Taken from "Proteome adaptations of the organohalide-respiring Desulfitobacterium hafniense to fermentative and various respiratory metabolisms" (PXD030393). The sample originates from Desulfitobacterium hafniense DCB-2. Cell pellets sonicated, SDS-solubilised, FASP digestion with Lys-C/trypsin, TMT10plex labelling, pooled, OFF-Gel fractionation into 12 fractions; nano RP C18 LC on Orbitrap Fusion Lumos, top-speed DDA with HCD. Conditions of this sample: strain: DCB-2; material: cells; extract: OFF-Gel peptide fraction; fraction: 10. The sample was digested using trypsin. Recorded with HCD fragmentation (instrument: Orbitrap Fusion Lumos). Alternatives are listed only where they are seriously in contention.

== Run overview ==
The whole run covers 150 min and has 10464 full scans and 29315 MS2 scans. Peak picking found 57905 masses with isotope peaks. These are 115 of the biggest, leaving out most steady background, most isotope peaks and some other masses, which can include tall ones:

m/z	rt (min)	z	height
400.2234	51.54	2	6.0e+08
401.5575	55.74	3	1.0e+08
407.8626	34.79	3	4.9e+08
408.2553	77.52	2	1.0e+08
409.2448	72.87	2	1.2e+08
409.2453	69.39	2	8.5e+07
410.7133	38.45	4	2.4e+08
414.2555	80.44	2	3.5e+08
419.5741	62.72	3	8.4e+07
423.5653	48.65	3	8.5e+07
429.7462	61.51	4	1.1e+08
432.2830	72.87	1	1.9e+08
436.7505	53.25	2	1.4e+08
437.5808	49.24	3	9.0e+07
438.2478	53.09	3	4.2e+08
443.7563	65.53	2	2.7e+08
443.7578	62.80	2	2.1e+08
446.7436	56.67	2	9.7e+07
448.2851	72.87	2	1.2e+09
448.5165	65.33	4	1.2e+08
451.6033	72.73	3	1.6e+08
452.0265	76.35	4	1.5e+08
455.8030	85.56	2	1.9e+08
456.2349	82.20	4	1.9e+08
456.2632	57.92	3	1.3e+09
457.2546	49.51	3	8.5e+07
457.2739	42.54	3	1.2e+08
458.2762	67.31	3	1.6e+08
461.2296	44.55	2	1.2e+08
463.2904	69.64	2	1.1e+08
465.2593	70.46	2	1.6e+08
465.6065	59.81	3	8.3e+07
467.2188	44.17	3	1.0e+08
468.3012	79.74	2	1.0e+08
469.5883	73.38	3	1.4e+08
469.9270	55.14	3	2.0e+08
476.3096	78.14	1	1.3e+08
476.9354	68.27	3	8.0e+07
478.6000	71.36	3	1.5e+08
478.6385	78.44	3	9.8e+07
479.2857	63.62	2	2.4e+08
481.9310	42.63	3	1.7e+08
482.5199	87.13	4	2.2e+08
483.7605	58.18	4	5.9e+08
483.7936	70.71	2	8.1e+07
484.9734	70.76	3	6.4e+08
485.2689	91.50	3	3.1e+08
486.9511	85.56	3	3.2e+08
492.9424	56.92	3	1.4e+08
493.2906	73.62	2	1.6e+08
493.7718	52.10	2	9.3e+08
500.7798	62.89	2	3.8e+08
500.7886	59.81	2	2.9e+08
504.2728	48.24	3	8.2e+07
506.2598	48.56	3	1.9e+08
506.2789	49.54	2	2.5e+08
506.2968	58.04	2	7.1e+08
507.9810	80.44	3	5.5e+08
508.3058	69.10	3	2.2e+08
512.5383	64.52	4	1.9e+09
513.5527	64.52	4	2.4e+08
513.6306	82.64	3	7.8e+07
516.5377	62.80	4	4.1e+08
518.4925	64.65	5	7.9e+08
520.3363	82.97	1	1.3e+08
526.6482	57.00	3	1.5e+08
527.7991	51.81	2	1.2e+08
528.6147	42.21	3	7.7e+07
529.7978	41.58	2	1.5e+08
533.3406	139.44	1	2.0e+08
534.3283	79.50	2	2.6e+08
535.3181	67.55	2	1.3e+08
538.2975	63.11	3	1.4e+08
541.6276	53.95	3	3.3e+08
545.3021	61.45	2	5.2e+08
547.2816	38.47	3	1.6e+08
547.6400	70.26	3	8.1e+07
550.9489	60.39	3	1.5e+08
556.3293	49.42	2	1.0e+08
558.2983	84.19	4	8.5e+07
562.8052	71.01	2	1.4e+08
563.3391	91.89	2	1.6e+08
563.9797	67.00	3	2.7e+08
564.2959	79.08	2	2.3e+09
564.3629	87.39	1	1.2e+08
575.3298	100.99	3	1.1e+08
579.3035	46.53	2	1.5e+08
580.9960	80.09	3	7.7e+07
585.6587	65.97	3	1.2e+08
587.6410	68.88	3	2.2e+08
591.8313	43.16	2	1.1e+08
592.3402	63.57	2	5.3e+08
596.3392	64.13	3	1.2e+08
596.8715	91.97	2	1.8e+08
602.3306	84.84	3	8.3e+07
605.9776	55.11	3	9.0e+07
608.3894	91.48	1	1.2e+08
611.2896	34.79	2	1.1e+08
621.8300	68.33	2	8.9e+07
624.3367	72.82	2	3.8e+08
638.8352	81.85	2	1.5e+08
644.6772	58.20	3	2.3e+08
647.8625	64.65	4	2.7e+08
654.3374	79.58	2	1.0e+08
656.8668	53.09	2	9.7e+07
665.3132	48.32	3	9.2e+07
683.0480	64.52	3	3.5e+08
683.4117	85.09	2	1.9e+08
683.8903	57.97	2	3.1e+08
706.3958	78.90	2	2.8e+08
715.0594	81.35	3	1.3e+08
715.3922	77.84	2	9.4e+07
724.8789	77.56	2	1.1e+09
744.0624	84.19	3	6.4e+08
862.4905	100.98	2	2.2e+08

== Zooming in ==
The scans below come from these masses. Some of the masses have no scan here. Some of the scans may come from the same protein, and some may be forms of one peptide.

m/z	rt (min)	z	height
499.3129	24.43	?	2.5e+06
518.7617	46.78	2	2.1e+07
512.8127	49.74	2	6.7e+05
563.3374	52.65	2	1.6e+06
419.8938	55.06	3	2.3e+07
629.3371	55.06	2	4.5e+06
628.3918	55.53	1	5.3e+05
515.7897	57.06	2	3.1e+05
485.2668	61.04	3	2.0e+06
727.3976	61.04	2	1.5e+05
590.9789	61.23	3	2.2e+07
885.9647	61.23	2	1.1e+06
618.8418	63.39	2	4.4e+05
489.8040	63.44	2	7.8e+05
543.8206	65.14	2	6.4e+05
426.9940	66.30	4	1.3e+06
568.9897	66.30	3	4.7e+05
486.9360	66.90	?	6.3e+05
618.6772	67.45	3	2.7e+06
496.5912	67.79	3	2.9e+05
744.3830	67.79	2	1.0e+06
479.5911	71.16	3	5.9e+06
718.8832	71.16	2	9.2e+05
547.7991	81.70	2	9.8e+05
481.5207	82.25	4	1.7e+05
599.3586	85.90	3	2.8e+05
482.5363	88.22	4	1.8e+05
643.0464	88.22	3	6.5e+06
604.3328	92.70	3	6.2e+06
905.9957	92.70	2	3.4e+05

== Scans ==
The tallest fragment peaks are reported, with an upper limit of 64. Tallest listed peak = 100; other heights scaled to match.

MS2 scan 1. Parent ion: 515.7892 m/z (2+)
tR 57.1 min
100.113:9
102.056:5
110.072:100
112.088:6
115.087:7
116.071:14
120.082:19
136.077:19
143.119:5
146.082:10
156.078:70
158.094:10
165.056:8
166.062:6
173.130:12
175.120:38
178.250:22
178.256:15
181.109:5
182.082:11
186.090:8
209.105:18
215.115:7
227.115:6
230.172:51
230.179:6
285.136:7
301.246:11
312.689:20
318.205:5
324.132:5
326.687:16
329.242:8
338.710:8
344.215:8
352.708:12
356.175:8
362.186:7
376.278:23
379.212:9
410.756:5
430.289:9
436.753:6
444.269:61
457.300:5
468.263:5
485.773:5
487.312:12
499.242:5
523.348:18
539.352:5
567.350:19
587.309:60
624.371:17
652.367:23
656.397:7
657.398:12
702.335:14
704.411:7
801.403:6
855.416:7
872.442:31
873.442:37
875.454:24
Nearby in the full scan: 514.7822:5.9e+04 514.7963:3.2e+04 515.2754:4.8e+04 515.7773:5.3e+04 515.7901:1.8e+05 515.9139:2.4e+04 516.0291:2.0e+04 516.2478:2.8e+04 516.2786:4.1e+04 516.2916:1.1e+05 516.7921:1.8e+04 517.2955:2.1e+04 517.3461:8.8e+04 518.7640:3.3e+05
Ions assigned: [(110.07, "imm(H)"), (112.09, "imm(R-NH3)"), (120.08, "imm(F)"), (158.09, "y1-NH3"), (175.12, "y1"), (215.12, "y2-NH3"), (230.17, "whole tag"), (301.25, "a1"), (324.13, "internal N(+0.98)AH"), (326.69, "b4++"), (329.24, "b1"), (356.18, "internal AHF"), (362.19, "y3-NH3"), (379.21, "y3"), (444.27, "b2"), (487.31, "a3"), (499.24, "y4-NH3"), (587.31, "y5"), (624.37, "a4"), (652.37, "b4"), (702.34, "y6")]
Match: (+229.16)-VN(+0.98)AHFGR
Probability correct: 90%

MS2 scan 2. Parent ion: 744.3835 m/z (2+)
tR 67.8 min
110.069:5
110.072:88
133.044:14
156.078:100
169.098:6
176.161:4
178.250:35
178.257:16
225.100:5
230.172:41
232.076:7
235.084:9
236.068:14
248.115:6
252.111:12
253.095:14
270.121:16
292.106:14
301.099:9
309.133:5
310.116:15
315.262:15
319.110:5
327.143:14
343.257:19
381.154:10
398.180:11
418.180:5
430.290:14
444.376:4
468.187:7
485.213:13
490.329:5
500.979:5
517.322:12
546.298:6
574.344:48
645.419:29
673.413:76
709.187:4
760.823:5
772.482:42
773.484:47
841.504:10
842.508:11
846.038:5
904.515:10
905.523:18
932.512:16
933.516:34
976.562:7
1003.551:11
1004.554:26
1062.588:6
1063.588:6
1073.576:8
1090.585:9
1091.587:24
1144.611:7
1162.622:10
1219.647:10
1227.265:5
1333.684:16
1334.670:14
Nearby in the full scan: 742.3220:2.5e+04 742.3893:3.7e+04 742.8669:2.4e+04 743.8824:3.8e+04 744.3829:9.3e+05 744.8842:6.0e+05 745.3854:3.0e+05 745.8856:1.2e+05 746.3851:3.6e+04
Ions assigned: [(110.07, "imm(H)"), (133.04, "imm(C(cam))"), (156.08, "y1"), (230.17, "whole tag"), (232.08, "internal C(+57.02)A"), (252.11, "y2-H2O"), (253.10, "y2-NH3"), (270.12, "y2"), (301.10, "internal C(+57.02)AS-H2O"), (309.13, "y3-H2O"), (310.12, "y3-NH3"), (315.26, "a1"), (319.11, "internal C(+57.02)AS"), (327.14, "y3"), (343.26, "b1"), (381.15, "y4-NH3"), (398.18, "y4"), (418.18, "internal VC(+57.02)AS"), (430.29, "b2"), (468.19, "y5-NH3"), (485.21, "y5"), (517.32, "b3"), (574.34, "b4"), (645.42, "a5"), (673.41, "b5"), (772.48, "b6"), (904.52, "a7"), (932.51, "b7"), (1003.55, "b8"), (1062.59, "a9"), (1063.59, "a9 isotope"), (1090.59, "b9")]
Match: (+229.16)-LSSGVVC(+57.02)ASAGNH
Probability correct: 99%

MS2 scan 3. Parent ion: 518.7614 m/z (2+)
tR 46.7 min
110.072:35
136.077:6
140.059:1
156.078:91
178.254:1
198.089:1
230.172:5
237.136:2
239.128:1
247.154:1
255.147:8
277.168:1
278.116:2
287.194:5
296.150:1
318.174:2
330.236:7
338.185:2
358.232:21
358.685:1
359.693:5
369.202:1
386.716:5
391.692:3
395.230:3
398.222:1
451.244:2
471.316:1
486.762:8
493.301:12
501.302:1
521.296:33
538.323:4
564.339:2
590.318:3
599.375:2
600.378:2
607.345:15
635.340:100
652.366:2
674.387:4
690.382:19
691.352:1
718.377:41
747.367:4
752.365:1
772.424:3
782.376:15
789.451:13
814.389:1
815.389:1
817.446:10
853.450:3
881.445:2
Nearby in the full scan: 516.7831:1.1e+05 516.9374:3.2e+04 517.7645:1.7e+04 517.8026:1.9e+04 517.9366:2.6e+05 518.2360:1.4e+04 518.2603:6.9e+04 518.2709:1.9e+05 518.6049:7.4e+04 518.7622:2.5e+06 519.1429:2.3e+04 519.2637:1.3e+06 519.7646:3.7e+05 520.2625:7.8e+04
Ions assigned: [(110.07, "imm(H)"), (136.08, "imm(Y)"), (156.08, "y1"), (230.17, "whole tag"), (237.14, "y2-H2O"), (255.15, "y2"), (278.12, "internal YN"), (287.19, "b1"), (330.24, "a2"), (338.19, "y3-CH4SO"), (358.23, "b2"), (486.76, "precursor-CH4SO++"), (493.30, "a3"), (521.30, "b3"), (607.35, "a4"), (635.34, "b4"), (718.38, "b5-CH4SO"), (782.38, "b5"), (817.45, "b6-CH4SO"), (853.45, "a6"), (881.45, "b6")]
Match: (+229.16)-GAYNM(+15.99)VH
Probability correct: 99%

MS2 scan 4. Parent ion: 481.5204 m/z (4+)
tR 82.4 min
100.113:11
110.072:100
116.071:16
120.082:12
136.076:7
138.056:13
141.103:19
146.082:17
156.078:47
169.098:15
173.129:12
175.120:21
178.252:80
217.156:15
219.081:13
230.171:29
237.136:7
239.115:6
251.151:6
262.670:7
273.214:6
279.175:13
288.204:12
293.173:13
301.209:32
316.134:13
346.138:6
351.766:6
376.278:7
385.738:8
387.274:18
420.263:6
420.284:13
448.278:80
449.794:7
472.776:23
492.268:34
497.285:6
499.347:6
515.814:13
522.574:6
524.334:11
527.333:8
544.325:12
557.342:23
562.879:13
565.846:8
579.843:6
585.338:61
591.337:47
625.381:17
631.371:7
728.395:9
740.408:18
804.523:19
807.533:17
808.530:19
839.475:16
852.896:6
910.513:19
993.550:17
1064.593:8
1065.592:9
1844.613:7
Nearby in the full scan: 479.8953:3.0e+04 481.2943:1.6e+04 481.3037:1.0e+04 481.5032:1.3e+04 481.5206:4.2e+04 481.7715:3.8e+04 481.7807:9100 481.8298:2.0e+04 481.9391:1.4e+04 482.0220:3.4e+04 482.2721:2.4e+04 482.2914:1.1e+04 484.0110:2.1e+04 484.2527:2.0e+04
Ions assigned: [(110.07, "imm(H)"), (120.08, "imm(F)"), (141.10, "internal PA-CO"), (169.10, "internal PA"), (175.12, "y1"), (219.08, "internal AM(+15.99)"), (230.17, "whole tag"), (237.14, "internal HV"), (239.12, "internal TH"), (251.15, "internal HI"), (262.67, "y4++"), (273.21, "a1"), (288.20, "y2"), (293.17, "b3++"), (301.21, "b1"), (316.13, "internal PAM(+15.99)"), (387.27, "y3"), (420.28, "a2"), (448.28, "b2"), (524.33, "y4"), (557.34, "a3"), (585.34, "b3"), (625.38, "y5"), (740.41, "y6"), (839.48, "y7"), (910.51, "y8"), (993.55, "y9-CH4SO"), (1064.59, "y10-CH4SO"), (1065.59, "y10-CH4SO isotope")]
Match: (+229.16)-AFHIPAM(+15.99)AVDTHVLR
Probability correct: 90%
Lower-ranked matches: (+229.16)-AFHIP(+15.99)AMAVDTHVLR, 10%
Same sequence; the site is what is uncertain.

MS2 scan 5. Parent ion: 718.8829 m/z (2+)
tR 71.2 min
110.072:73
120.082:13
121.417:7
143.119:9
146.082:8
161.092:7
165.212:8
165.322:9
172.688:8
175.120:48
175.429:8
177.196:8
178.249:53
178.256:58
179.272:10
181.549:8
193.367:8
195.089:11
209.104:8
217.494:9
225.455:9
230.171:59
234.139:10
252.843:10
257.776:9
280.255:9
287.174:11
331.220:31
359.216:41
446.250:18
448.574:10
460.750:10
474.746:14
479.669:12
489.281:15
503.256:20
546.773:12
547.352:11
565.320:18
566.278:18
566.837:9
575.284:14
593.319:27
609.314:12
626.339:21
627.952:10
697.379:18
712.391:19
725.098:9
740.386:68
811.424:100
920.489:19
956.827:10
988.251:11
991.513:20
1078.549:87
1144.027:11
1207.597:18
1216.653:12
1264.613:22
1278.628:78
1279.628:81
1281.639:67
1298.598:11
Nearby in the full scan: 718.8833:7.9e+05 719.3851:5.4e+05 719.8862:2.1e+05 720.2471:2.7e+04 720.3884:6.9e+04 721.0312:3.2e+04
Ions assigned: [(110.07, "imm(H)"), (120.08, "imm(F)"), (175.12, "y1"), (195.09, "internal HG"), (209.10, "internal AH"), (230.17, "whole tag"), (331.22, "a1"), (359.22, "b1"), (446.25, "b2"), (474.75, "b6++"), (489.28, "y5"), (503.26, "b7++"), (546.77, "b8++"), (565.32, "a3"), (566.28, "b9-H2O++"), (575.28, "b9++"), (593.32, "b3"), (609.31, "y6-NH3"), (626.34, "y6"), (697.38, "y7"), (712.39, "a4"), (740.39, "b4"), (811.42, "b5"), (991.51, "y9"), (1078.55, "y10")]
Match: (+229.16)-ESFFAHGSGIR
Probability correct: 99%

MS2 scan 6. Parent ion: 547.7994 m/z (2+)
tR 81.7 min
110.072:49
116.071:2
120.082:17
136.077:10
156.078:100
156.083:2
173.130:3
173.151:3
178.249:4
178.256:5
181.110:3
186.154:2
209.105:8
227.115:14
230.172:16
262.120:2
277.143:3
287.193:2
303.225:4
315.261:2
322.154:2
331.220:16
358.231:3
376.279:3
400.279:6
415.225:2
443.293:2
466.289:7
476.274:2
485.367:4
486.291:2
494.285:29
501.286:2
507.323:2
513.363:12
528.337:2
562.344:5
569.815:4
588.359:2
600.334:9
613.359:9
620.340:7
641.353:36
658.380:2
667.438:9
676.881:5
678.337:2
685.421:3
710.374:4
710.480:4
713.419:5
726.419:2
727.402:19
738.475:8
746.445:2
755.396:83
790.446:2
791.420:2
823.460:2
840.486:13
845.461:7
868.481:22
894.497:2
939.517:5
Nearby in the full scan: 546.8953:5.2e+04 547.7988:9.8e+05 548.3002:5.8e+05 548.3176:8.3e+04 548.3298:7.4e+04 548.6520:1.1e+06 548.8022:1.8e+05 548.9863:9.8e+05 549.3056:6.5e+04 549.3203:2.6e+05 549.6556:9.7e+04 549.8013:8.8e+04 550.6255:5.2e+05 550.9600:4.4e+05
Ions assigned: [(110.07, "imm(H)"), (120.08, "imm(F)"), (136.08, "imm(Y)"), (156.08, "y1"), (209.11, "y2-H2O"), (227.12, "y2"), (230.17, "whole tag"), (262.12, "internal FN"), (303.23, "a1"), (331.22, "b1"), (466.29, "a2"), (476.27, "b2-H2O"), (494.29, "b2"), (613.36, "a3"), (641.35, "b3"), (727.40, "a4"), (755.40, "b4"), (840.49, "a5"), (868.48, "b5"), (939.52, "b6")]
Match: (+229.16)-TYFNLAH
Probability correct: 98%

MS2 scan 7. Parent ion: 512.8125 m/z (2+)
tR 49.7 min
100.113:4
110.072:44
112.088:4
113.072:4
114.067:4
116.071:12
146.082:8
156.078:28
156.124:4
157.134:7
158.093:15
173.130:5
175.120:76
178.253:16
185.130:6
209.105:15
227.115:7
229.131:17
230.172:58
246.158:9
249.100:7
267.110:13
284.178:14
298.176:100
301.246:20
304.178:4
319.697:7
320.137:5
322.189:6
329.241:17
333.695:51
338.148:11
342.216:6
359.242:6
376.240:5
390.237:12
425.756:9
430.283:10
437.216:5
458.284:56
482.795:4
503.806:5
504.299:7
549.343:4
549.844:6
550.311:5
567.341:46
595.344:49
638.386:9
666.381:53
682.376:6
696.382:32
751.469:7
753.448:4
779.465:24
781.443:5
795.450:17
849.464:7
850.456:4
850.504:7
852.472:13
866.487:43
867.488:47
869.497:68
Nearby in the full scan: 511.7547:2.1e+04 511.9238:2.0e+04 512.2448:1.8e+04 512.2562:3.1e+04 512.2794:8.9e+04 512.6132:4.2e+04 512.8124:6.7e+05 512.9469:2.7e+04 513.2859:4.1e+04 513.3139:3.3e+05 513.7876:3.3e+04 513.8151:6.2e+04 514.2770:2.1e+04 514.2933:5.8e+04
Ions assigned: [(110.07, "imm(H)"), (112.09, "imm(R-NH3)"), (157.13, "internal AL-CO"), (158.09, "y1-NH3"), (175.12, "y1"), (185.13, "internal AL"), (209.11, "internal HA"), (229.13, "y2-NH3"), (230.17, "whole tag"), (246.16, "y2"), (249.10, "internal EH-H2O"), (267.11, "internal EH"), (301.25, "a1"), (320.14, "internal EHA-H2O"), (322.19, "internal HAL"), (329.24, "b1"), (333.70, "b4++"), (338.15, "internal EHA"), (342.22, "y3-NH3"), (359.24, "y3"), (390.24, "b5++"), (425.76, "b6++"), (430.28, "y4"), (458.28, "b2"), (503.81, "precursor-H2O++"), (504.30, "precursor-NH3++"), (550.31, "y5-NH3"), (567.34, "y5"), (595.34, "b3"), (638.39, "a4"), (666.38, "b4"), (696.38, "y6"), (751.47, "a5"), (779.47, "b5"), (850.50, "b6")]
Match: (+229.16)-VEHALAR
Probability correct: 99%

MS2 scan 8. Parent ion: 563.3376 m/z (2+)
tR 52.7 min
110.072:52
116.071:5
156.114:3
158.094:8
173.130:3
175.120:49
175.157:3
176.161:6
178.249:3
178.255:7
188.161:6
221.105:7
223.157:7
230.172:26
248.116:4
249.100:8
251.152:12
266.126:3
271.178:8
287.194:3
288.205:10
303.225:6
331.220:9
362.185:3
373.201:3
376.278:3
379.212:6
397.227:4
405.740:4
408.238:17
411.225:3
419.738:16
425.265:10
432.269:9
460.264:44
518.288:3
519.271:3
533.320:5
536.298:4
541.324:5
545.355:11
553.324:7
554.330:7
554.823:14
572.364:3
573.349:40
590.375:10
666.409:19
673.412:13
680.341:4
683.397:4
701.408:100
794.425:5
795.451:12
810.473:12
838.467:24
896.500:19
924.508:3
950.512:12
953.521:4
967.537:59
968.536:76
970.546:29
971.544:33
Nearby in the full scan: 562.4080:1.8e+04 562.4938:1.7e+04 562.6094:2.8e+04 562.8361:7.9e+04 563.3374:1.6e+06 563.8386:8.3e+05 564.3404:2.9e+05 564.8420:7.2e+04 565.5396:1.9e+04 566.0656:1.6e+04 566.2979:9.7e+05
Ions assigned: [(110.07, "imm(H)"), (158.09, "y1-NH3"), (175.12, "y1"), (223.16, "internal HL-CO"), (230.17, "whole tag"), (251.15, "internal HL"), (266.13, "internal QH"), (271.18, "y2-NH3"), (288.21, "y2"), (303.23, "a1"), (331.22, "b1"), (379.21, "internal IQH"), (408.24, "y3-NH3"), (411.23, "b5-NH3++"), (419.74, "b5++"), (425.27, "y3"), (432.27, "a2"), (460.26, "b2"), (536.30, "y4-NH3"), (545.36, "a3"), (553.32, "y4"), (554.33, "precursor-H2O++"), (554.82, "precursor-NH3++"), (573.35, "b3"), (666.41, "y5"), (673.41, "a4"), (683.40, "b4-H2O"), (701.41, "b4"), (795.45, "y6"), (810.47, "a5"), (838.47, "b5")]
Match: (+229.16)-TEIQHLR
Probability correct: 99%

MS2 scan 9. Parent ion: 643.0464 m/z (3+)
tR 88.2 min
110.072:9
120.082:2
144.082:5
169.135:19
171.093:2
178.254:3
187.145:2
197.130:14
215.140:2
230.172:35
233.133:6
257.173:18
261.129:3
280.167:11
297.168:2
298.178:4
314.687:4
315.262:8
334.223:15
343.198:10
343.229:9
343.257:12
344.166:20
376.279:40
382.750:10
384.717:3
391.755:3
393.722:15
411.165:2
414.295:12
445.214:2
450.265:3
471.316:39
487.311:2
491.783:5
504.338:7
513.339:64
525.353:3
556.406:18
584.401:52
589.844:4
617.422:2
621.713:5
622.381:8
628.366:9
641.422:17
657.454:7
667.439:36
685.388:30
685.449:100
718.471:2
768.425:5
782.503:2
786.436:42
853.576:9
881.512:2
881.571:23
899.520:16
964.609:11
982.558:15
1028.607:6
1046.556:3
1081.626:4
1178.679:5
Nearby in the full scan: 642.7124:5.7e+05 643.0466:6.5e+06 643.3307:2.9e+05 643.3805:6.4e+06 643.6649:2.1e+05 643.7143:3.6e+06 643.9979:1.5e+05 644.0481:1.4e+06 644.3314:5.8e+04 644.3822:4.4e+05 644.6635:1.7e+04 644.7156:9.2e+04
Ions assigned: [(110.07, "imm(H)"), (169.14, "internal PV-CO"), (187.15, "internal IT-CO"), (197.13, "internal PV"), (215.14, "internal IT"), (230.17, "whole tag"), (233.13, "internal M(+15.99)I-CO"), (257.17, "y2++"), (261.13, "internal M(+15.99)I"), (280.17, "internal TPV-H2O"), (298.18, "internal TPV"), (314.69, "y3++"), (315.26, "a1"), (343.20, "y4++"), (343.26, "b1"), (344.17, "internal PVM(+15.99)"), (376.28, "y1"), (384.72, "y5-H2O++"), (393.72, "y5++"), (411.17, "internal TGDH"), (414.30, "b2"), (445.21, "internal TPVM(+15.99)"), (450.27, "y6++"), (471.32, "b3"), (513.34, "y2"), (556.41, "a4"), (584.40, "b4"), (621.71, "precursor-CH4SO+++"), (628.37, "y3"), (657.45, "a5"), (667.44, "b5-H2O"), (685.39, "y4"), (685.45, "b5"), (768.43, "y5-H2O"), (782.50, "b6"), (786.44, "y5"), (853.58, "a7"), (881.51, "y6-H2O"), (881.57, "b7"), (899.52, "y6"), (964.61, "b8-CH4SO"), (982.56, "y7-CH4SO"), (1028.61, "b8"), (1046.56, "y7"), (1081.63, "y8-CH4SO"), (1178.68, "y9-CH4SO")]
Match: (+229.16)-LAGITPVM(+15.99)ITGDHK(+229.16)
Probability correct: 99%

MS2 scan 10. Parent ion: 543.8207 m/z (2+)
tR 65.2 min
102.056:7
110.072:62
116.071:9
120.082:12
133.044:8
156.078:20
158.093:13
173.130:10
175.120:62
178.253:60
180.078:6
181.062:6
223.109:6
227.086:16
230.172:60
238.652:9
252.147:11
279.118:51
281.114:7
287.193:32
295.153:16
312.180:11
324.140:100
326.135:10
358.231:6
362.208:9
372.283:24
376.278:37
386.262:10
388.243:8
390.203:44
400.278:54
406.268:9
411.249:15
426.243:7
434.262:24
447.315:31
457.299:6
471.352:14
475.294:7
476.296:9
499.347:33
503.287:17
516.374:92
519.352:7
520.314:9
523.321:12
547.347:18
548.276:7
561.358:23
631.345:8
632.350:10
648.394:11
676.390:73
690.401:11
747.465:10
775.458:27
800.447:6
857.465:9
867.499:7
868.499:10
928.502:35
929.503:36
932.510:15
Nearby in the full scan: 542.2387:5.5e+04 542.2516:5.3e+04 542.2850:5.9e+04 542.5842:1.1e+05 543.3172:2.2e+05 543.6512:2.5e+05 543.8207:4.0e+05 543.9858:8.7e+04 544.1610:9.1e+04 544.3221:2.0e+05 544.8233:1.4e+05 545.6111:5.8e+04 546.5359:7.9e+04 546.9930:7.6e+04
Ions assigned: [(102.06, "imm(E)"), (110.07, "imm(H)"), (120.08, "imm(F)"), (158.09, "y1-NH3"), (175.12, "y1"), (230.17, "whole tag"), (287.19, "b1"), (295.15, "y2-NH3"), (312.18, "y2"), (390.20, "internal FIE"), (406.27, "a2"), (411.25, "y3"), (434.26, "b2"), (519.35, "a3"), (547.35, "b3"), (648.39, "a4"), (676.39, "b4"), (747.47, "a5"), (775.46, "b5"), (800.45, "y6")]
Match: (+229.16)-GFIEVHR
Probability correct: 99%

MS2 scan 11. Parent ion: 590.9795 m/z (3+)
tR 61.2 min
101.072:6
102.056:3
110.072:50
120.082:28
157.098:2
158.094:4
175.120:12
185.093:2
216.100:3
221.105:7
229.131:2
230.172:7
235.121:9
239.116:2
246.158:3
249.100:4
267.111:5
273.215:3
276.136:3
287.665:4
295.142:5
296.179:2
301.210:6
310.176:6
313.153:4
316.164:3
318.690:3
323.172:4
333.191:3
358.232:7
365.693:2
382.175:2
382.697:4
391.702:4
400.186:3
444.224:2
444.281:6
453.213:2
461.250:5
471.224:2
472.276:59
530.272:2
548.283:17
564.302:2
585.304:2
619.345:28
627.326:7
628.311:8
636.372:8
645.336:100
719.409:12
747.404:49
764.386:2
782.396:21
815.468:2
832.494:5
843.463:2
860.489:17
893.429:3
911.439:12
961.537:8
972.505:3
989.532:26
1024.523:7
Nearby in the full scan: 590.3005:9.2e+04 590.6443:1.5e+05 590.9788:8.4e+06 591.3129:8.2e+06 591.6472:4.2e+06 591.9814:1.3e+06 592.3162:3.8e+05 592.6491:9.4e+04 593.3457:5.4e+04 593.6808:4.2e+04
Ions assigned: [(101.07, "imm(Q)"), (102.06, "imm(E)"), (110.07, "imm(H)"), (120.08, "imm(F)"), (157.10, "internal PS-CO"), (158.09, "y1-NH3"), (175.12, "y1"), (185.09, "internal PS"), (216.10, "internal SQ"), (229.13, "y2-NH3"), (230.17, "whole tag"), (235.12, "internal HP"), (239.12, "internal EH-CO"), (246.16, "y2"), (249.10, "internal EH-H2O"), (267.11, "internal EH"), (273.22, "a1"), (276.14, "internal FQ"), (295.14, "internal PSQ-H2O"), (301.21, "b1"), (313.15, "internal PSQ"), (316.16, "y3-NH3"), (323.17, "y6++"), (333.19, "y3"), (358.23, "b2"), (382.70, "y7-H2O++"), (391.70, "y7++"), (400.19, "internal PSQS"), (444.22, "y4-NH3"), (444.28, "a3"), (461.25, "y4"), (471.22, "internal PSQSA"), (472.28, "b3"), (530.27, "y5-H2O"), (548.28, "y5"), (585.30, "precursor-NH3+++"), (619.35, "b4"), (627.33, "y6-H2O"), (628.31, "y6-NH3"), (645.34, "y6"), (719.41, "a5"), (747.40, "b5"), (764.39, "y7-H2O"), (782.40, "y7"), (832.49, "a6"), (843.46, "b6-NH3"), (860.49, "b6"), (893.43, "y8-H2O"), (911.44, "y8"), (961.54, "a7"), (972.51, "b7-NH3"), (989.53, "b7"), (1024.52, "y9")]
Match: (+229.16)-AGNFQLEHPSQSAR
Probability correct: 99%

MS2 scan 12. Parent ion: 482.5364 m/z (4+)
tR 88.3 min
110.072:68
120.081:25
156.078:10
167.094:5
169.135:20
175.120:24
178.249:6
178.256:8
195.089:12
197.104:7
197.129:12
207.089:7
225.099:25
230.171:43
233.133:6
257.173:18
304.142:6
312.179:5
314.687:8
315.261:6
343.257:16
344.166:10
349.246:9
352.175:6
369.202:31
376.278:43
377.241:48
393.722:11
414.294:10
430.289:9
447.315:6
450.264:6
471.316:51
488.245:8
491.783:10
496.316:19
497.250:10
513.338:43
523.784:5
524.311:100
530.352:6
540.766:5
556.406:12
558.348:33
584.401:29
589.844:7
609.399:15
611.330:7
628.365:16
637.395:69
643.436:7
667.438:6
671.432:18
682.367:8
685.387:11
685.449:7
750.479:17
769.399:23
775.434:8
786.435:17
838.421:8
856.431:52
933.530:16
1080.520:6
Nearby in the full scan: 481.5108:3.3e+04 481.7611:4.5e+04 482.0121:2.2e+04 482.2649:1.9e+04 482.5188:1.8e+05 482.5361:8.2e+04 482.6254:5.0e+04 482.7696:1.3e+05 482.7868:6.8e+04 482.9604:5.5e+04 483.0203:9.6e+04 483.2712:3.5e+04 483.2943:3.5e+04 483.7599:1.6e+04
The same neutral mass as scan 9, at another charge and at about the same time. Shared peaks include scan 9's y2, y2++, y3, y3++, y4, y5, y5++ and y6++.
Ions assigned: [(110.07, "imm(H)"), (230.17, "whole tag"), (257.17, "y2++"), (314.69, "y3++"), (315.26, "a1"), (343.26, "b1"), (344.17, "internal PVM(+15.99)"), (376.28, "y1"), (393.72, "y5++"), (414.29, "b2"), (450.26, "y6++"), (471.32, "b3"), (491.78, "y7-CH4SO++"), (496.32, "y2-NH3"), (513.34, "y2"), (523.78, "y7++"), (556.41, "a4"), (584.40, "b4"), (628.37, "y3"), (667.44, "b5-H2O"), (685.39, "y4"), (685.45, "b5"), (786.44, "y5")]
Match: (+229.16)-LAGITPVM(+15.99)ITGDHK(+229.16)
Probability correct: 99%
Looks chimeric with: (+229.16)-LSQLFDHK(+229.16) (3+), giving b2 430.29, b3 558.35, b4 671.43, y4 775.43, b6 933.53

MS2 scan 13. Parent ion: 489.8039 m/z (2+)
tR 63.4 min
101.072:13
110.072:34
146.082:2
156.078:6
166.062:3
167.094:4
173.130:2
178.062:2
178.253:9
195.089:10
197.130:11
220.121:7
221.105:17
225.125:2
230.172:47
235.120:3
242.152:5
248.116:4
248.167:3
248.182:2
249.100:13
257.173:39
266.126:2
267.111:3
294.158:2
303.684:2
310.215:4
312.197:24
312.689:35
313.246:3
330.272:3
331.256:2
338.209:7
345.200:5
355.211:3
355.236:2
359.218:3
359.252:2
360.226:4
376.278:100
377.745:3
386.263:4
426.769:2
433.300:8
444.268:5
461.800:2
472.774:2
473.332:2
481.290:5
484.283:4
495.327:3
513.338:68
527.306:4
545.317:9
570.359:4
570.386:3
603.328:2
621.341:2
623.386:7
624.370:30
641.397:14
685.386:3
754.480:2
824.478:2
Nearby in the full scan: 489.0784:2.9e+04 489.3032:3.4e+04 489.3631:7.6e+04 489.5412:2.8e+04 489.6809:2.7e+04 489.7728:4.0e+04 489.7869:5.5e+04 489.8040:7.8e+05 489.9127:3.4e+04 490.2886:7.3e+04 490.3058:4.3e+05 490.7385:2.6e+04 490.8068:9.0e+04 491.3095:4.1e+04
Ions assigned: [(230.17, "whole tag"), (481.29, "precursor-NH3++")]
Match: (+229.16)-IAVSGFR
Probability correct: 30%

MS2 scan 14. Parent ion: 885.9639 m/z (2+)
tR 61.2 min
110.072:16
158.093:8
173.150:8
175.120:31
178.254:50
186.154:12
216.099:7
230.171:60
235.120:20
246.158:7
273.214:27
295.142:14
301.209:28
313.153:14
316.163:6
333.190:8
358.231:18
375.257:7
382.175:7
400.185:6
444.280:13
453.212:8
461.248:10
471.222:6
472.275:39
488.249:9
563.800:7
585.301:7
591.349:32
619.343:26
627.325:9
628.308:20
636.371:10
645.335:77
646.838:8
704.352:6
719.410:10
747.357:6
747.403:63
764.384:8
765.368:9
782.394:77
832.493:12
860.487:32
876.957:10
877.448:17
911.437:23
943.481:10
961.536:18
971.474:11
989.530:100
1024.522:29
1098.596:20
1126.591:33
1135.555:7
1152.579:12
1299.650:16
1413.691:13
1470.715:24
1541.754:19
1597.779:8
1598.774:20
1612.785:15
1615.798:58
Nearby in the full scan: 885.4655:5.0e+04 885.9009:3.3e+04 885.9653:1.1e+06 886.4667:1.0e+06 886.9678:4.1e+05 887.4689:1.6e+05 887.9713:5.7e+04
Same neutral mass as scan 11, at another charge and at about the same time. Recurring here: scan 11's y1, y2, y3, y4, y6, y7, y8 and y9.
Ions assigned: [(110.07, "imm(H)"), (158.09, "y1-NH3"), (175.12, "y1"), (216.10, "internal SQ"), (230.17, "whole tag"), (235.12, "internal HP"), (246.16, "y2"), (273.21, "a1"), (295.14, "internal PSQ-H2O"), (301.21, "b1"), (313.15, "internal PSQ"), (316.16, "y3-NH3"), (333.19, "y3"), (358.23, "b2"), (400.19, "internal PSQS"), (444.28, "a3"), (461.25, "y4"), (471.22, "internal PSQSA"), (472.28, "b3"), (563.80, "b8++"), (591.35, "a4"), (619.34, "b4"), (627.33, "y6-H2O"), (628.31, "y6-NH3"), (645.34, "y6"), (646.84, "b10-H2O++"), (719.41, "a5"), (747.40, "b5"), (764.38, "y7-H2O"), (765.37, "y7-NH3"), (782.39, "y7"), (832.49, "a6"), (860.49, "b6"), (876.96, "precursor-H2O++"), (877.45, "precursor-NH3++"), (911.44, "y8"), (961.54, "a7"), (989.53, "b7"), (1024.52, "y9"), (1098.60, "a8"), (1126.59, "b8"), (1135.56, "y10-NH3"), (1152.58, "y10"), (1299.65, "y11"), (1413.69, "y12"), (1470.72, "y13")]
Match: (+229.16)-AGNFQLEHPSQSAR
Probability correct: 99%

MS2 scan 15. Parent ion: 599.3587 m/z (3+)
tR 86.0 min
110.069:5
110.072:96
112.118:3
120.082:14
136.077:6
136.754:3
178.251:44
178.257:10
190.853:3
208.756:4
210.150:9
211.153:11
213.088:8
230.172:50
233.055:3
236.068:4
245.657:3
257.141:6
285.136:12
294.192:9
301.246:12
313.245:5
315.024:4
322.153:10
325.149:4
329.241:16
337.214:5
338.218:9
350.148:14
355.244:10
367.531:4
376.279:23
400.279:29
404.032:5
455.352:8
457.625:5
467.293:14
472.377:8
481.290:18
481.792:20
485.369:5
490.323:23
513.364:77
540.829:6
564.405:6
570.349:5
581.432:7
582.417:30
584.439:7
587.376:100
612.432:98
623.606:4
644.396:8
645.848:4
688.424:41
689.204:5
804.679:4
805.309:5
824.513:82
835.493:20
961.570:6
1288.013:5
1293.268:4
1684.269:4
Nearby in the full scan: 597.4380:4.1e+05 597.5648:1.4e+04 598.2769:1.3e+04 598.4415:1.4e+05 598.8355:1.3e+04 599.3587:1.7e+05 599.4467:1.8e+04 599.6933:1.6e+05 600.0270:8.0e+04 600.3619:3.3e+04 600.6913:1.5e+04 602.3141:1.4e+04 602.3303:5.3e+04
Ions assigned: [(110.07, "imm(H)"), (120.08, "imm(F)"), (213.09, "internal PD"), (230.17, "whole tag"), (257.14, "internal HF-CO"), (285.14, "internal HF"), (294.19, "y3++"), (301.25, "a1"), (329.24, "b1"), (350.15, "internal PDH"), (376.28, "y1"), (400.28, "b2"), (481.29, "b7++"), (481.79, "b7++ isotope"), (485.37, "a3"), (490.32, "y2"), (513.36, "b3"), (570.35, "y3-NH3"), (584.44, "a4"), (587.38, "y3"), (612.43, "b4"), (688.42, "y4"), (824.51, "b6"), (835.49, "y5"), (961.57, "b7")]
Match: (+229.16)-VALVPDHFTPNK(+229.16)
Probability correct: 99%

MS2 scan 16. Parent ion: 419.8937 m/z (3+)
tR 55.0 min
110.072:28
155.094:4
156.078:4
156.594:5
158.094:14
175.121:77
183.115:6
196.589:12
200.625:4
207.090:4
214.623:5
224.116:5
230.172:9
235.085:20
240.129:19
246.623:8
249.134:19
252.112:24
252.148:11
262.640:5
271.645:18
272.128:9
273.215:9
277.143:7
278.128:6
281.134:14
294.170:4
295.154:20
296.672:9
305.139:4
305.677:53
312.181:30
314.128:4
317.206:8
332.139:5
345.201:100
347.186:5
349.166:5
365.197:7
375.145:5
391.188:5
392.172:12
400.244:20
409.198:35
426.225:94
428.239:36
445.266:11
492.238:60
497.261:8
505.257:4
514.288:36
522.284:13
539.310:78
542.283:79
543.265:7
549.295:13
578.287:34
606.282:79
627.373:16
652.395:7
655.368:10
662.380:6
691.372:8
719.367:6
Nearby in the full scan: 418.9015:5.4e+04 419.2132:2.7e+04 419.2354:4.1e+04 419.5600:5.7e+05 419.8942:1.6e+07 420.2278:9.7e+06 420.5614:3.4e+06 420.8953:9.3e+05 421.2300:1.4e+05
Ions assigned: [(110.07, "imm(H)"), (156.59, "y2++"), (158.09, "y1-NH3"), (175.12, "y1"), (224.12, "internal NH-CO"), (230.17, "whole tag"), (252.11, "internal NH"), (294.17, "y2-H2O"), (295.15, "y2-NH3"), (312.18, "y2"), (317.21, "a1"), (345.20, "b1"), (365.20, "internal LNH"), (409.20, "y3-NH3"), (426.23, "y3"), (428.24, "b2-CH4SO"), (492.24, "b2"), (522.28, "y4-NH3"), (539.31, "y4"), (542.28, "b7++"), (578.29, "a3"), (606.28, "b3"), (652.40, "y5"), (655.37, "b4-CH4SO"), (691.37, "a4"), (719.37, "b4")]
Match: (+229.16)-DM(+15.99)NLLNHR
Probability correct: 99%

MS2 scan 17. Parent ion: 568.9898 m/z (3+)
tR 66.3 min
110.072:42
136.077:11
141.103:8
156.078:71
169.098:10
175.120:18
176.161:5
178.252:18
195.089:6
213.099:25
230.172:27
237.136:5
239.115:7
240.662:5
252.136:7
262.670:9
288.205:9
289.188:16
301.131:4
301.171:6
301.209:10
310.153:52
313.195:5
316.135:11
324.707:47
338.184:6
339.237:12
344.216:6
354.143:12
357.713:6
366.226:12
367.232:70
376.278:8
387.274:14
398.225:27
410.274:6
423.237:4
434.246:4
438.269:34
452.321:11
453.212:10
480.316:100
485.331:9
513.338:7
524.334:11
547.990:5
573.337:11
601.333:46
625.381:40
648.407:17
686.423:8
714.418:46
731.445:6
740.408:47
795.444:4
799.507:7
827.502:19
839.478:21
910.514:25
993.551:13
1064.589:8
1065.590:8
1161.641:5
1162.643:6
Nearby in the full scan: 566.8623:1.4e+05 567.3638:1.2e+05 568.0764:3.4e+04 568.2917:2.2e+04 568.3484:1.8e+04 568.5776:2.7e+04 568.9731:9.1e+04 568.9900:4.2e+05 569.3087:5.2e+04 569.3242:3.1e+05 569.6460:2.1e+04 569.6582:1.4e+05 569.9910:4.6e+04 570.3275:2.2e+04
Relative to scan 4, the neutral mass is about 218.10 Da lighter. The peaks in common include that scan's y2, y3, y4, y4++, y5, y6, y7 and y8. Moved by the same mass: scan 4's b3 to 367.23 (b1 here).
Ions assigned: [(110.07, "imm(H)"), (141.10, "internal PA-CO"), (169.10, "internal PA"), (175.12, "y1"), (230.17, "whole tag"), (237.14, "internal HV"), (239.12, "internal TH"), (240.66, "b2++"), (262.67, "y4++"), (288.21, "y2"), (289.19, "b3++"), (313.20, "y5++"), (316.14, "internal PAM(+15.99)"), (324.71, "b4++"), (338.18, "internal THV"), (339.24, "a1"), (354.14, "internal DTH"), (367.23, "b1"), (387.27, "y3"), (398.23, "b5++"), (452.32, "a2"), (453.21, "internal VDTH"), (480.32, "b2"), (524.33, "y4"), (625.38, "y5"), (648.41, "b4"), (731.45, "b5-CH4SO"), (740.41, "y6"), (795.44, "b5"), (839.48, "y7"), (910.51, "y8"), (993.55, "y9-CH4SO"), (1064.59, "y10-CH4SO"), (1065.59, "y10-CH4SO isotope"), (1161.64, "y11-CH4SO"), (1162.64, "y11-CH4SO isotope")]
Match: (+229.16)-HIPAM(+15.99)AVDTHVLR
Probability correct: 99%

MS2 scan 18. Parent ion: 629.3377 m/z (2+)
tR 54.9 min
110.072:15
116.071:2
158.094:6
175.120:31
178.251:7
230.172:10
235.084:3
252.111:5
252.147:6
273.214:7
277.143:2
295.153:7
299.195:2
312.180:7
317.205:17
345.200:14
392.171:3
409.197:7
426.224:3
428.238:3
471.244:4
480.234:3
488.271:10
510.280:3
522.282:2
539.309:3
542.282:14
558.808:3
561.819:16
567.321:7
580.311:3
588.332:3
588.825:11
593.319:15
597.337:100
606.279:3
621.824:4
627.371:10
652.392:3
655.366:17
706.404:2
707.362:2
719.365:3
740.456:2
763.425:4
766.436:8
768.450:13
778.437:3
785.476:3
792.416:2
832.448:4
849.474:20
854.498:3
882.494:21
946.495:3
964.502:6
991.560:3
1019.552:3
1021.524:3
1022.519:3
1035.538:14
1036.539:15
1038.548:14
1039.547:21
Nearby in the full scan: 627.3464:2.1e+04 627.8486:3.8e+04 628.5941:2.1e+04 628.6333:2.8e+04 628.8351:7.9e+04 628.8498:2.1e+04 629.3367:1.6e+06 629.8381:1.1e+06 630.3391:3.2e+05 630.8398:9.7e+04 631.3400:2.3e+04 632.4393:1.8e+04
The same neutral mass as scan 16, at another charge and at about the same time. The peaks in common include that scan's b3, b4, b7++, y1, y2, y3, y4 and y5.
Ions assigned: [(110.07, "imm(H)"), (158.09, "y1-NH3"), (175.12, "y1"), (230.17, "whole tag"), (295.15, "y2-NH3"), (312.18, "y2"), (317.21, "a1"), (345.20, "b1"), (409.20, "y3-NH3"), (426.22, "y3"), (428.24, "b2-CH4SO"), (522.28, "y4-NH3"), (539.31, "y4"), (542.28, "b7++"), (597.34, "precursor-CH4SO++"), (606.28, "b3"), (652.39, "y5"), (655.37, "b4-CH4SO"), (719.37, "b4"), (766.44, "y6"), (768.45, "b5-CH4SO"), (832.45, "b5"), (849.47, "y7-CH4SO"), (882.49, "b6-CH4SO"), (946.50, "b6"), (1019.55, "b7-CH4SO")]
Match: (+229.16)-DM(+15.99)NLLNHR
Probability correct: 99%

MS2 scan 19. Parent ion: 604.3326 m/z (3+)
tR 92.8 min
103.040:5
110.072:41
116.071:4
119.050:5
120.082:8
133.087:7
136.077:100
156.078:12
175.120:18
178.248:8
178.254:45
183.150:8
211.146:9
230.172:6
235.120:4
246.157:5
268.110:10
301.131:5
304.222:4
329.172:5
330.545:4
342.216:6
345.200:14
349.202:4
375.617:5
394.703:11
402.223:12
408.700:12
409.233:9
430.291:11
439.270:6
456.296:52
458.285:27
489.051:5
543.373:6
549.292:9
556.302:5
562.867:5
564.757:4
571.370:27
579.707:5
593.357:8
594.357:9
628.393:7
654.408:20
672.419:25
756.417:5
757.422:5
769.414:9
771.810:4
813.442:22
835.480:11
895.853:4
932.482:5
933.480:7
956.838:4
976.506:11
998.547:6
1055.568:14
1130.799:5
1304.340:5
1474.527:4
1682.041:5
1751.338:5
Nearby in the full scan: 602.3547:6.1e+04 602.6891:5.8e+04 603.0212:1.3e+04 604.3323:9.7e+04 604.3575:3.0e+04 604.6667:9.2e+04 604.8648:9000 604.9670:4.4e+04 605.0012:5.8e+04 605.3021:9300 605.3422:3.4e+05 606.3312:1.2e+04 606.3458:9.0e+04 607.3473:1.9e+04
Ions assigned: [(110.07, "imm(H)"), (136.08, "imm(Y)"), (175.12, "y1"), (183.15, "internal PL-CO"), (211.15, "internal PL"), (230.17, "whole tag"), (235.12, "internal HP"), (246.16, "y2"), (301.13, "internal YH"), (342.22, "y3-NH3"), (345.20, "b1"), (430.29, "a2"), (439.27, "y4-NH3"), (456.30, "y4"), (458.29, "b2"), (543.37, "a3"), (571.37, "b3"), (593.36, "y5"), (654.41, "b4-H2O"), (672.42, "b4"), (756.42, "y6"), (813.44, "y7"), (835.48, "b5"), (976.51, "y8"), (998.55, "b6"), (1055.57, "b7")]
Match: (+229.16)-DLLTYYGYHPLAR
Probability correct: 99%

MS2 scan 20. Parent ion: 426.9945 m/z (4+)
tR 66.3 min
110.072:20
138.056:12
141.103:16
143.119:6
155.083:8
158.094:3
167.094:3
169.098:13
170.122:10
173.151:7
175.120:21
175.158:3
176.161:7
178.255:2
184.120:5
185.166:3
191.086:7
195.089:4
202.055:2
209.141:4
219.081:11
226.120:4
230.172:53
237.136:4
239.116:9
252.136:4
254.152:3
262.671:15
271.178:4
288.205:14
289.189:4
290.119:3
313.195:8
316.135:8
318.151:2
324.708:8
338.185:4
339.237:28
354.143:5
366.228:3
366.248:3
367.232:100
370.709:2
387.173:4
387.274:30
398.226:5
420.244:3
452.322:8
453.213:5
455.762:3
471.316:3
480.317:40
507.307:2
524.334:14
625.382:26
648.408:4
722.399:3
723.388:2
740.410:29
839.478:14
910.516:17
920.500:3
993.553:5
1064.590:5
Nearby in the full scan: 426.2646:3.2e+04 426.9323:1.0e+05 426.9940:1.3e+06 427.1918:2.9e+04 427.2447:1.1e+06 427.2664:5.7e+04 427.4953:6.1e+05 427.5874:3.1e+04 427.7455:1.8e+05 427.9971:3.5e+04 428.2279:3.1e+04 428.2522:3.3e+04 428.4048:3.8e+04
Same neutral mass as scan 17, at another charge and at about the same time. Recurring here: scan 17's y3, y4, y4++, y5, y5++, y6, y7 and y8.
Ions assigned: [(110.07, "imm(H)"), (141.10, "internal PA-CO"), (158.09, "y1-NH3"), (169.10, "internal PA"), (175.12, "y1"), (184.12, "b1++"), (191.09, "internal AM(+15.99)-CO"), (209.14, "internal HV-CO"), (219.08, "internal AM(+15.99)"), (230.17, "whole tag"), (237.14, "internal HV"), (239.12, "internal TH"), (262.67, "y4++"), (271.18, "y2-NH3"), (288.21, "y2"), (289.19, "b3++"), (290.12, "internal AM(+15.99)A"), (313.20, "y5++"), (316.14, "internal PAM(+15.99)"), (318.15, "internal M(+15.99)AV"), (324.71, "b4++"), (338.19, "internal THV"), (339.24, "a1"), (354.14, "internal DTH"), (367.23, "b1"), (370.71, "y6++"), (387.17, "internal PAM(+15.99)A"), (387.27, "y3"), (398.23, "b5++"), (420.24, "y7++"), (452.32, "a2"), (453.21, "internal VDTH"), (455.76, "y8++"), (480.32, "b2"), (507.31, "y4-NH3"), (524.33, "y4"), (625.38, "y5"), (648.41, "b4"), (722.40, "y6-H2O"), (723.39, "y6-NH3"), (740.41, "y6"), (839.48, "y7"), (910.52, "y8"), (993.55, "y9-CH4SO"), (1064.59, "y10-CH4SO")]
Match: (+229.16)-HIPAM(+15.99)AVDTHVLR
Probability correct: 99%

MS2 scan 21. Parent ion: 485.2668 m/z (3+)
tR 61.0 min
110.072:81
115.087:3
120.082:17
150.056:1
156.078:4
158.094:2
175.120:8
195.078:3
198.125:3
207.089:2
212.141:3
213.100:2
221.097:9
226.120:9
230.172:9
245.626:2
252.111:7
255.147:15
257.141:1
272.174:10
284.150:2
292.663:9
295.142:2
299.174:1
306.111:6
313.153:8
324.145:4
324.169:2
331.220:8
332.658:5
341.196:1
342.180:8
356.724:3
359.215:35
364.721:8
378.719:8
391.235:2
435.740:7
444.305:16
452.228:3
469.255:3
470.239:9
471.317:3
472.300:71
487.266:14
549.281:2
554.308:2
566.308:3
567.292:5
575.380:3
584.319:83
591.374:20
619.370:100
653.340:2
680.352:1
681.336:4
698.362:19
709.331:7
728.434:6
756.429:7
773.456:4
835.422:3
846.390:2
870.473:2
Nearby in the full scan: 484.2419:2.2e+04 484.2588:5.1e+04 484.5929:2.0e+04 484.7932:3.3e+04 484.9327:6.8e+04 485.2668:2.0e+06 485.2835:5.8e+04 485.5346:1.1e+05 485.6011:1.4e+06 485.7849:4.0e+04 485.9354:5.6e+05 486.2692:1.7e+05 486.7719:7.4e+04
Ions assigned: [(110.07, "imm(H)"), (120.08, "imm(F)"), (158.09, "y1-NH3"), (175.12, "y1"), (198.13, "internal PQ-CO"), (226.12, "internal PQ"), (230.17, "whole tag"), (252.11, "internal HN"), (255.15, "y2-NH3"), (272.17, "y2"), (284.15, "y5-NH3++"), (292.66, "y5++"), (295.14, "internal PQS-H2O"), (313.15, "internal PQS"), (331.22, "a1"), (341.20, "y3-H2O"), (342.18, "y3-NH3"), (359.22, "b1"), (378.72, "b4++"), (435.74, "b5++"), (444.31, "a2"), (469.26, "y4-H2O"), (470.24, "y4-NH3"), (472.30, "b2"), (487.27, "y4"), (566.31, "y5-H2O"), (567.29, "y5-NH3"), (584.32, "y5"), (591.37, "a3"), (619.37, "b3"), (680.35, "y6-H2O"), (681.34, "y6-NH3"), (698.36, "y6"), (728.43, "a4"), (756.43, "b4"), (835.42, "y7"), (870.47, "b5")]
Match: (+229.16)-EIFHNPQSPR
Probability correct: 99%

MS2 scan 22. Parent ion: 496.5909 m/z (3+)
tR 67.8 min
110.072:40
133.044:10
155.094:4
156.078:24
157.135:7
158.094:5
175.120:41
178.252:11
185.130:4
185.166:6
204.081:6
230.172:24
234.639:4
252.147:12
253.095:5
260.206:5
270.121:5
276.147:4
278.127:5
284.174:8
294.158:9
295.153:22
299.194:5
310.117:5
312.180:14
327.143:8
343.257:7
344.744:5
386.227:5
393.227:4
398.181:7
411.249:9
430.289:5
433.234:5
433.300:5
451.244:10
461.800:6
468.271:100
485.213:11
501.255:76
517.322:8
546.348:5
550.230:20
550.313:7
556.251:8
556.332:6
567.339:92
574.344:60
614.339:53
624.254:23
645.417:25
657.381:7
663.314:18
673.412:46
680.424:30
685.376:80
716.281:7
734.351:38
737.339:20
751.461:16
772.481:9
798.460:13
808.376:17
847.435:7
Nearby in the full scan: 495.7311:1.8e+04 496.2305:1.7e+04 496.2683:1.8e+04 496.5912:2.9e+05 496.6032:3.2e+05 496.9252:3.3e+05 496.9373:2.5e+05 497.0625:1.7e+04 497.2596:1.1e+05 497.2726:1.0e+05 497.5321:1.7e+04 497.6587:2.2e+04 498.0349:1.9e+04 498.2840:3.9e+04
Same neutral mass as scan 2, in a different charge state and at about the same time. Shared peaks include scan 2's b4, b5, b6, y1, y2, y3, y4 and y5.
Ions assigned: [(110.07, "imm(H)"), (133.04, "imm(C(cam))"), (156.08, "y1"), (230.17, "whole tag"), (253.10, "y2-NH3"), (270.12, "y2"), (310.12, "y3-NH3"), (327.14, "y3"), (343.26, "b1"), (398.18, "y4"), (430.29, "b2"), (485.21, "y5"), (517.32, "b3"), (546.35, "a4"), (556.25, "y6"), (556.33, "b4-H2O"), (574.34, "b4"), (645.42, "a5"), (673.41, "b5"), (716.28, "y7"), (772.48, "b6")]
Match: (+229.16)-LSSGVVC(+57.02)ASAGNH
Probability correct: 99%

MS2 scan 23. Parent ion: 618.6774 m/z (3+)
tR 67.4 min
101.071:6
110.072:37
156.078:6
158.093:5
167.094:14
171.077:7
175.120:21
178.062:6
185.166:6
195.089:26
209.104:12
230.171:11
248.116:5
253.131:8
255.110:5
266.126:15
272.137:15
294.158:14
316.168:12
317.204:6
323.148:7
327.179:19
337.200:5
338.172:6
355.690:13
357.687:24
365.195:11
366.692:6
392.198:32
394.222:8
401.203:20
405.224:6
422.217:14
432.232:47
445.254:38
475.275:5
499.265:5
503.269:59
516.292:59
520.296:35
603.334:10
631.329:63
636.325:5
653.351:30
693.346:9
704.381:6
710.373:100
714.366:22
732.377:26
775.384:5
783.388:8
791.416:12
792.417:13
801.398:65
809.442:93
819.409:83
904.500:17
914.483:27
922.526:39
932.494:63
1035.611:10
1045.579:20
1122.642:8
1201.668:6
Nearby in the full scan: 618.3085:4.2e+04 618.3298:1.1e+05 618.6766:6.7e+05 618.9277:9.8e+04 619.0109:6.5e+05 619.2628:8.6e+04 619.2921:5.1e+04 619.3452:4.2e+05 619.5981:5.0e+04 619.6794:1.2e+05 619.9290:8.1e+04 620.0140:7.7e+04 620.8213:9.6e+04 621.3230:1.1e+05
Ions assigned: [(101.07, "imm(Q)"), (110.07, "imm(H)"), (158.09, "y1-NH3"), (167.09, "internal GH-CO"), (175.12, "y1"), (195.09, "internal GH"), (209.10, "internal HA"), (230.17, "whole tag"), (266.13, "internal GHA"), (272.14, "y2-NH3"), (294.16, "internal VGH"), (317.20, "b1"), (323.15, "internal GHAG"), (327.18, "y6++"), (355.69, "y7++"), (365.20, "internal VGHA"), (405.22, "y8++"), (432.23, "b2"), (445.25, "y4"), (475.28, "a3"), (499.27, "y5-NH3"), (503.27, "b3"), (516.29, "y5"), (603.33, "a4"), (631.33, "b4"), (636.33, "y6-NH3"), (653.35, "y6"), (693.35, "y7-NH3"), (704.38, "a5"), (710.37, "y7"), (714.37, "b5-H2O"), (732.38, "b5"), (791.42, "a6"), (792.42, "y8-NH3"), (801.40, "b6-H2O"), (809.44, "y8"), (819.41, "b6"), (904.50, "a7"), (914.48, "b7-H2O"), (922.53, "y9"), (932.49, "b7"), (1035.61, "y10"), (1045.58, "b8"), (1122.64, "y11"), (1201.67, "b10")]
Match: (+229.16)-SDAQTSLIVGHAGVNR
Probability correct: 99%

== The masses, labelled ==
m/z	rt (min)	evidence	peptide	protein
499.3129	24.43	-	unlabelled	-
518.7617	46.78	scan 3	(+229.16)-GAYNM(+15.99)VH	ilvA
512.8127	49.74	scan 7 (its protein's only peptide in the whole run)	(+229.16)-VEHALAR	ABC transporter ATP-binding protein (B8FVC2) (rests on one peptide)
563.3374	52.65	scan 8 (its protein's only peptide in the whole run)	(+229.16)-TEIQHLR	Pseudouridine synthase (B8FPJ7) (rests on one peptide)
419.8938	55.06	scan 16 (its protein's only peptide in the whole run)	(+229.16)-DM(+15.99)NLLNHR	RNA-binding protein (B8G269) (rests on one peptide)
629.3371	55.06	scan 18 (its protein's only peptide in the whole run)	(+229.16)-DM(+15.99)NLLNHR	RNA-binding protein (B8G269) (rests on one peptide)
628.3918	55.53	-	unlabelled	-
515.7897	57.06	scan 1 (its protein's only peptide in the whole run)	(+229.16)-VN(+0.98)AHFGR	Dinitrogenase iron-molybdenum cofactor biosynthesis protein (B8FWH1) (rests on one peptide)
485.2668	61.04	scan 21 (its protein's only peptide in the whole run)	(+229.16)-EIFHNPQSPR	Ectoine/hydroxyectoine ABC transporter, ATP-binding protein (B8FW27) (rests on one peptide)
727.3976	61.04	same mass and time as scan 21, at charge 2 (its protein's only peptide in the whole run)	(+229.16)-EIFHNPQSPR	Ectoine/hydroxyectoine ABC transporter, ATP-binding protein (B8FW27) (rests on one peptide)
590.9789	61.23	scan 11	(+229.16)-AGNFQLEHPSQSAR	Ferredoxin (B8FXA0)
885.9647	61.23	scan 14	(+229.16)-AGNFQLEHPSQSAR	Ferredoxin (B8FXA0)
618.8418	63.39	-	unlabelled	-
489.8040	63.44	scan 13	(+229.16)-IAVSGFR (only a guess)	-
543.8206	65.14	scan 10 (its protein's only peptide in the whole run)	(+229.16)-GFIEVHR	Transcriptional regulator, MarR family (B8FU26) (rests on one peptide)
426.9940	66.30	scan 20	(+229.16)-HIPAM(+15.99)AVDTHVLR	nth
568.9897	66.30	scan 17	(+229.16)-HIPAM(+15.99)AVDTHVLR	nth
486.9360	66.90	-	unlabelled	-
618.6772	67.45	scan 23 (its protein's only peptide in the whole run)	(+229.16)-SDAQTSLIVGHAGVNR	Alpha-ribazole phosphatase (B8G099) (rests on one peptide)
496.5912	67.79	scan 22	(+229.16)-LSSGVVC(+57.02)ASAGNH	ilvA
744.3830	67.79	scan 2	(+229.16)-LSSGVVC(+57.02)ASAGNH	ilvA
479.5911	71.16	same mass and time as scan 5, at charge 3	(+229.16)-ESFFAHGSGIR	P-type Ca(2+) transporter (B8FTH5)
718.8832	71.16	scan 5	(+229.16)-ESFFAHGSGIR	P-type Ca(2+) transporter (B8FTH5)
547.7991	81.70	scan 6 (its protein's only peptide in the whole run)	(+229.16)-TYFNLAH	Transcriptional regulator, CdaR (B8FRM6) (rests on one peptide)
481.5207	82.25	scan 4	(+229.16)-AFHIPAM(+15.99)AVDTHVLR (site uncertain)	nth
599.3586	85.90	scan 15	(+229.16)-VALVPDHFTPNK(+229.16)	leuC
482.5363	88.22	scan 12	(+229.16)-LAGITPVM(+15.99)ITGDHK(+229.16)	P-type Ca(2+) transporter (B8FTH5)
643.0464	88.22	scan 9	(+229.16)-LAGITPVM(+15.99)ITGDHK(+229.16)	P-type Ca(2+) transporter (B8FTH5)
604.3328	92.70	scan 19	(+229.16)-DLLTYYGYHPLAR	Ferredoxin (B8FXA0)
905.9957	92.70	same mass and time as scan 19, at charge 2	(+229.16)-DLLTYYGYHPLAR	Ferredoxin (B8FXA0)

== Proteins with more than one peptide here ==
- Scans 2, 3 and 22: 2 peptides of L-threonine dehydratase (ilvA, B8FYH6). These scans cover residues 56-62 and 69-81 of its 415 residues.
- Scans 4, 17 and 20: 2 peptides of Endonuclease III (nth, B8G019). These scans cover residues 127-141 of its 208 residues.
- Scans 5, 9 and 12: 2 peptides of P-type Ca(2+) transporter (Dhaf_2380, B8FTH5). These scans cover residues 530-543 and 737-747 of its 882 residues.
- Scans 11, 14 and 19: 2 peptides of Ferredoxin (Dhaf_2795, B8FXA0). These scans cover residues 116-128 and 467-480 of its 638 residues.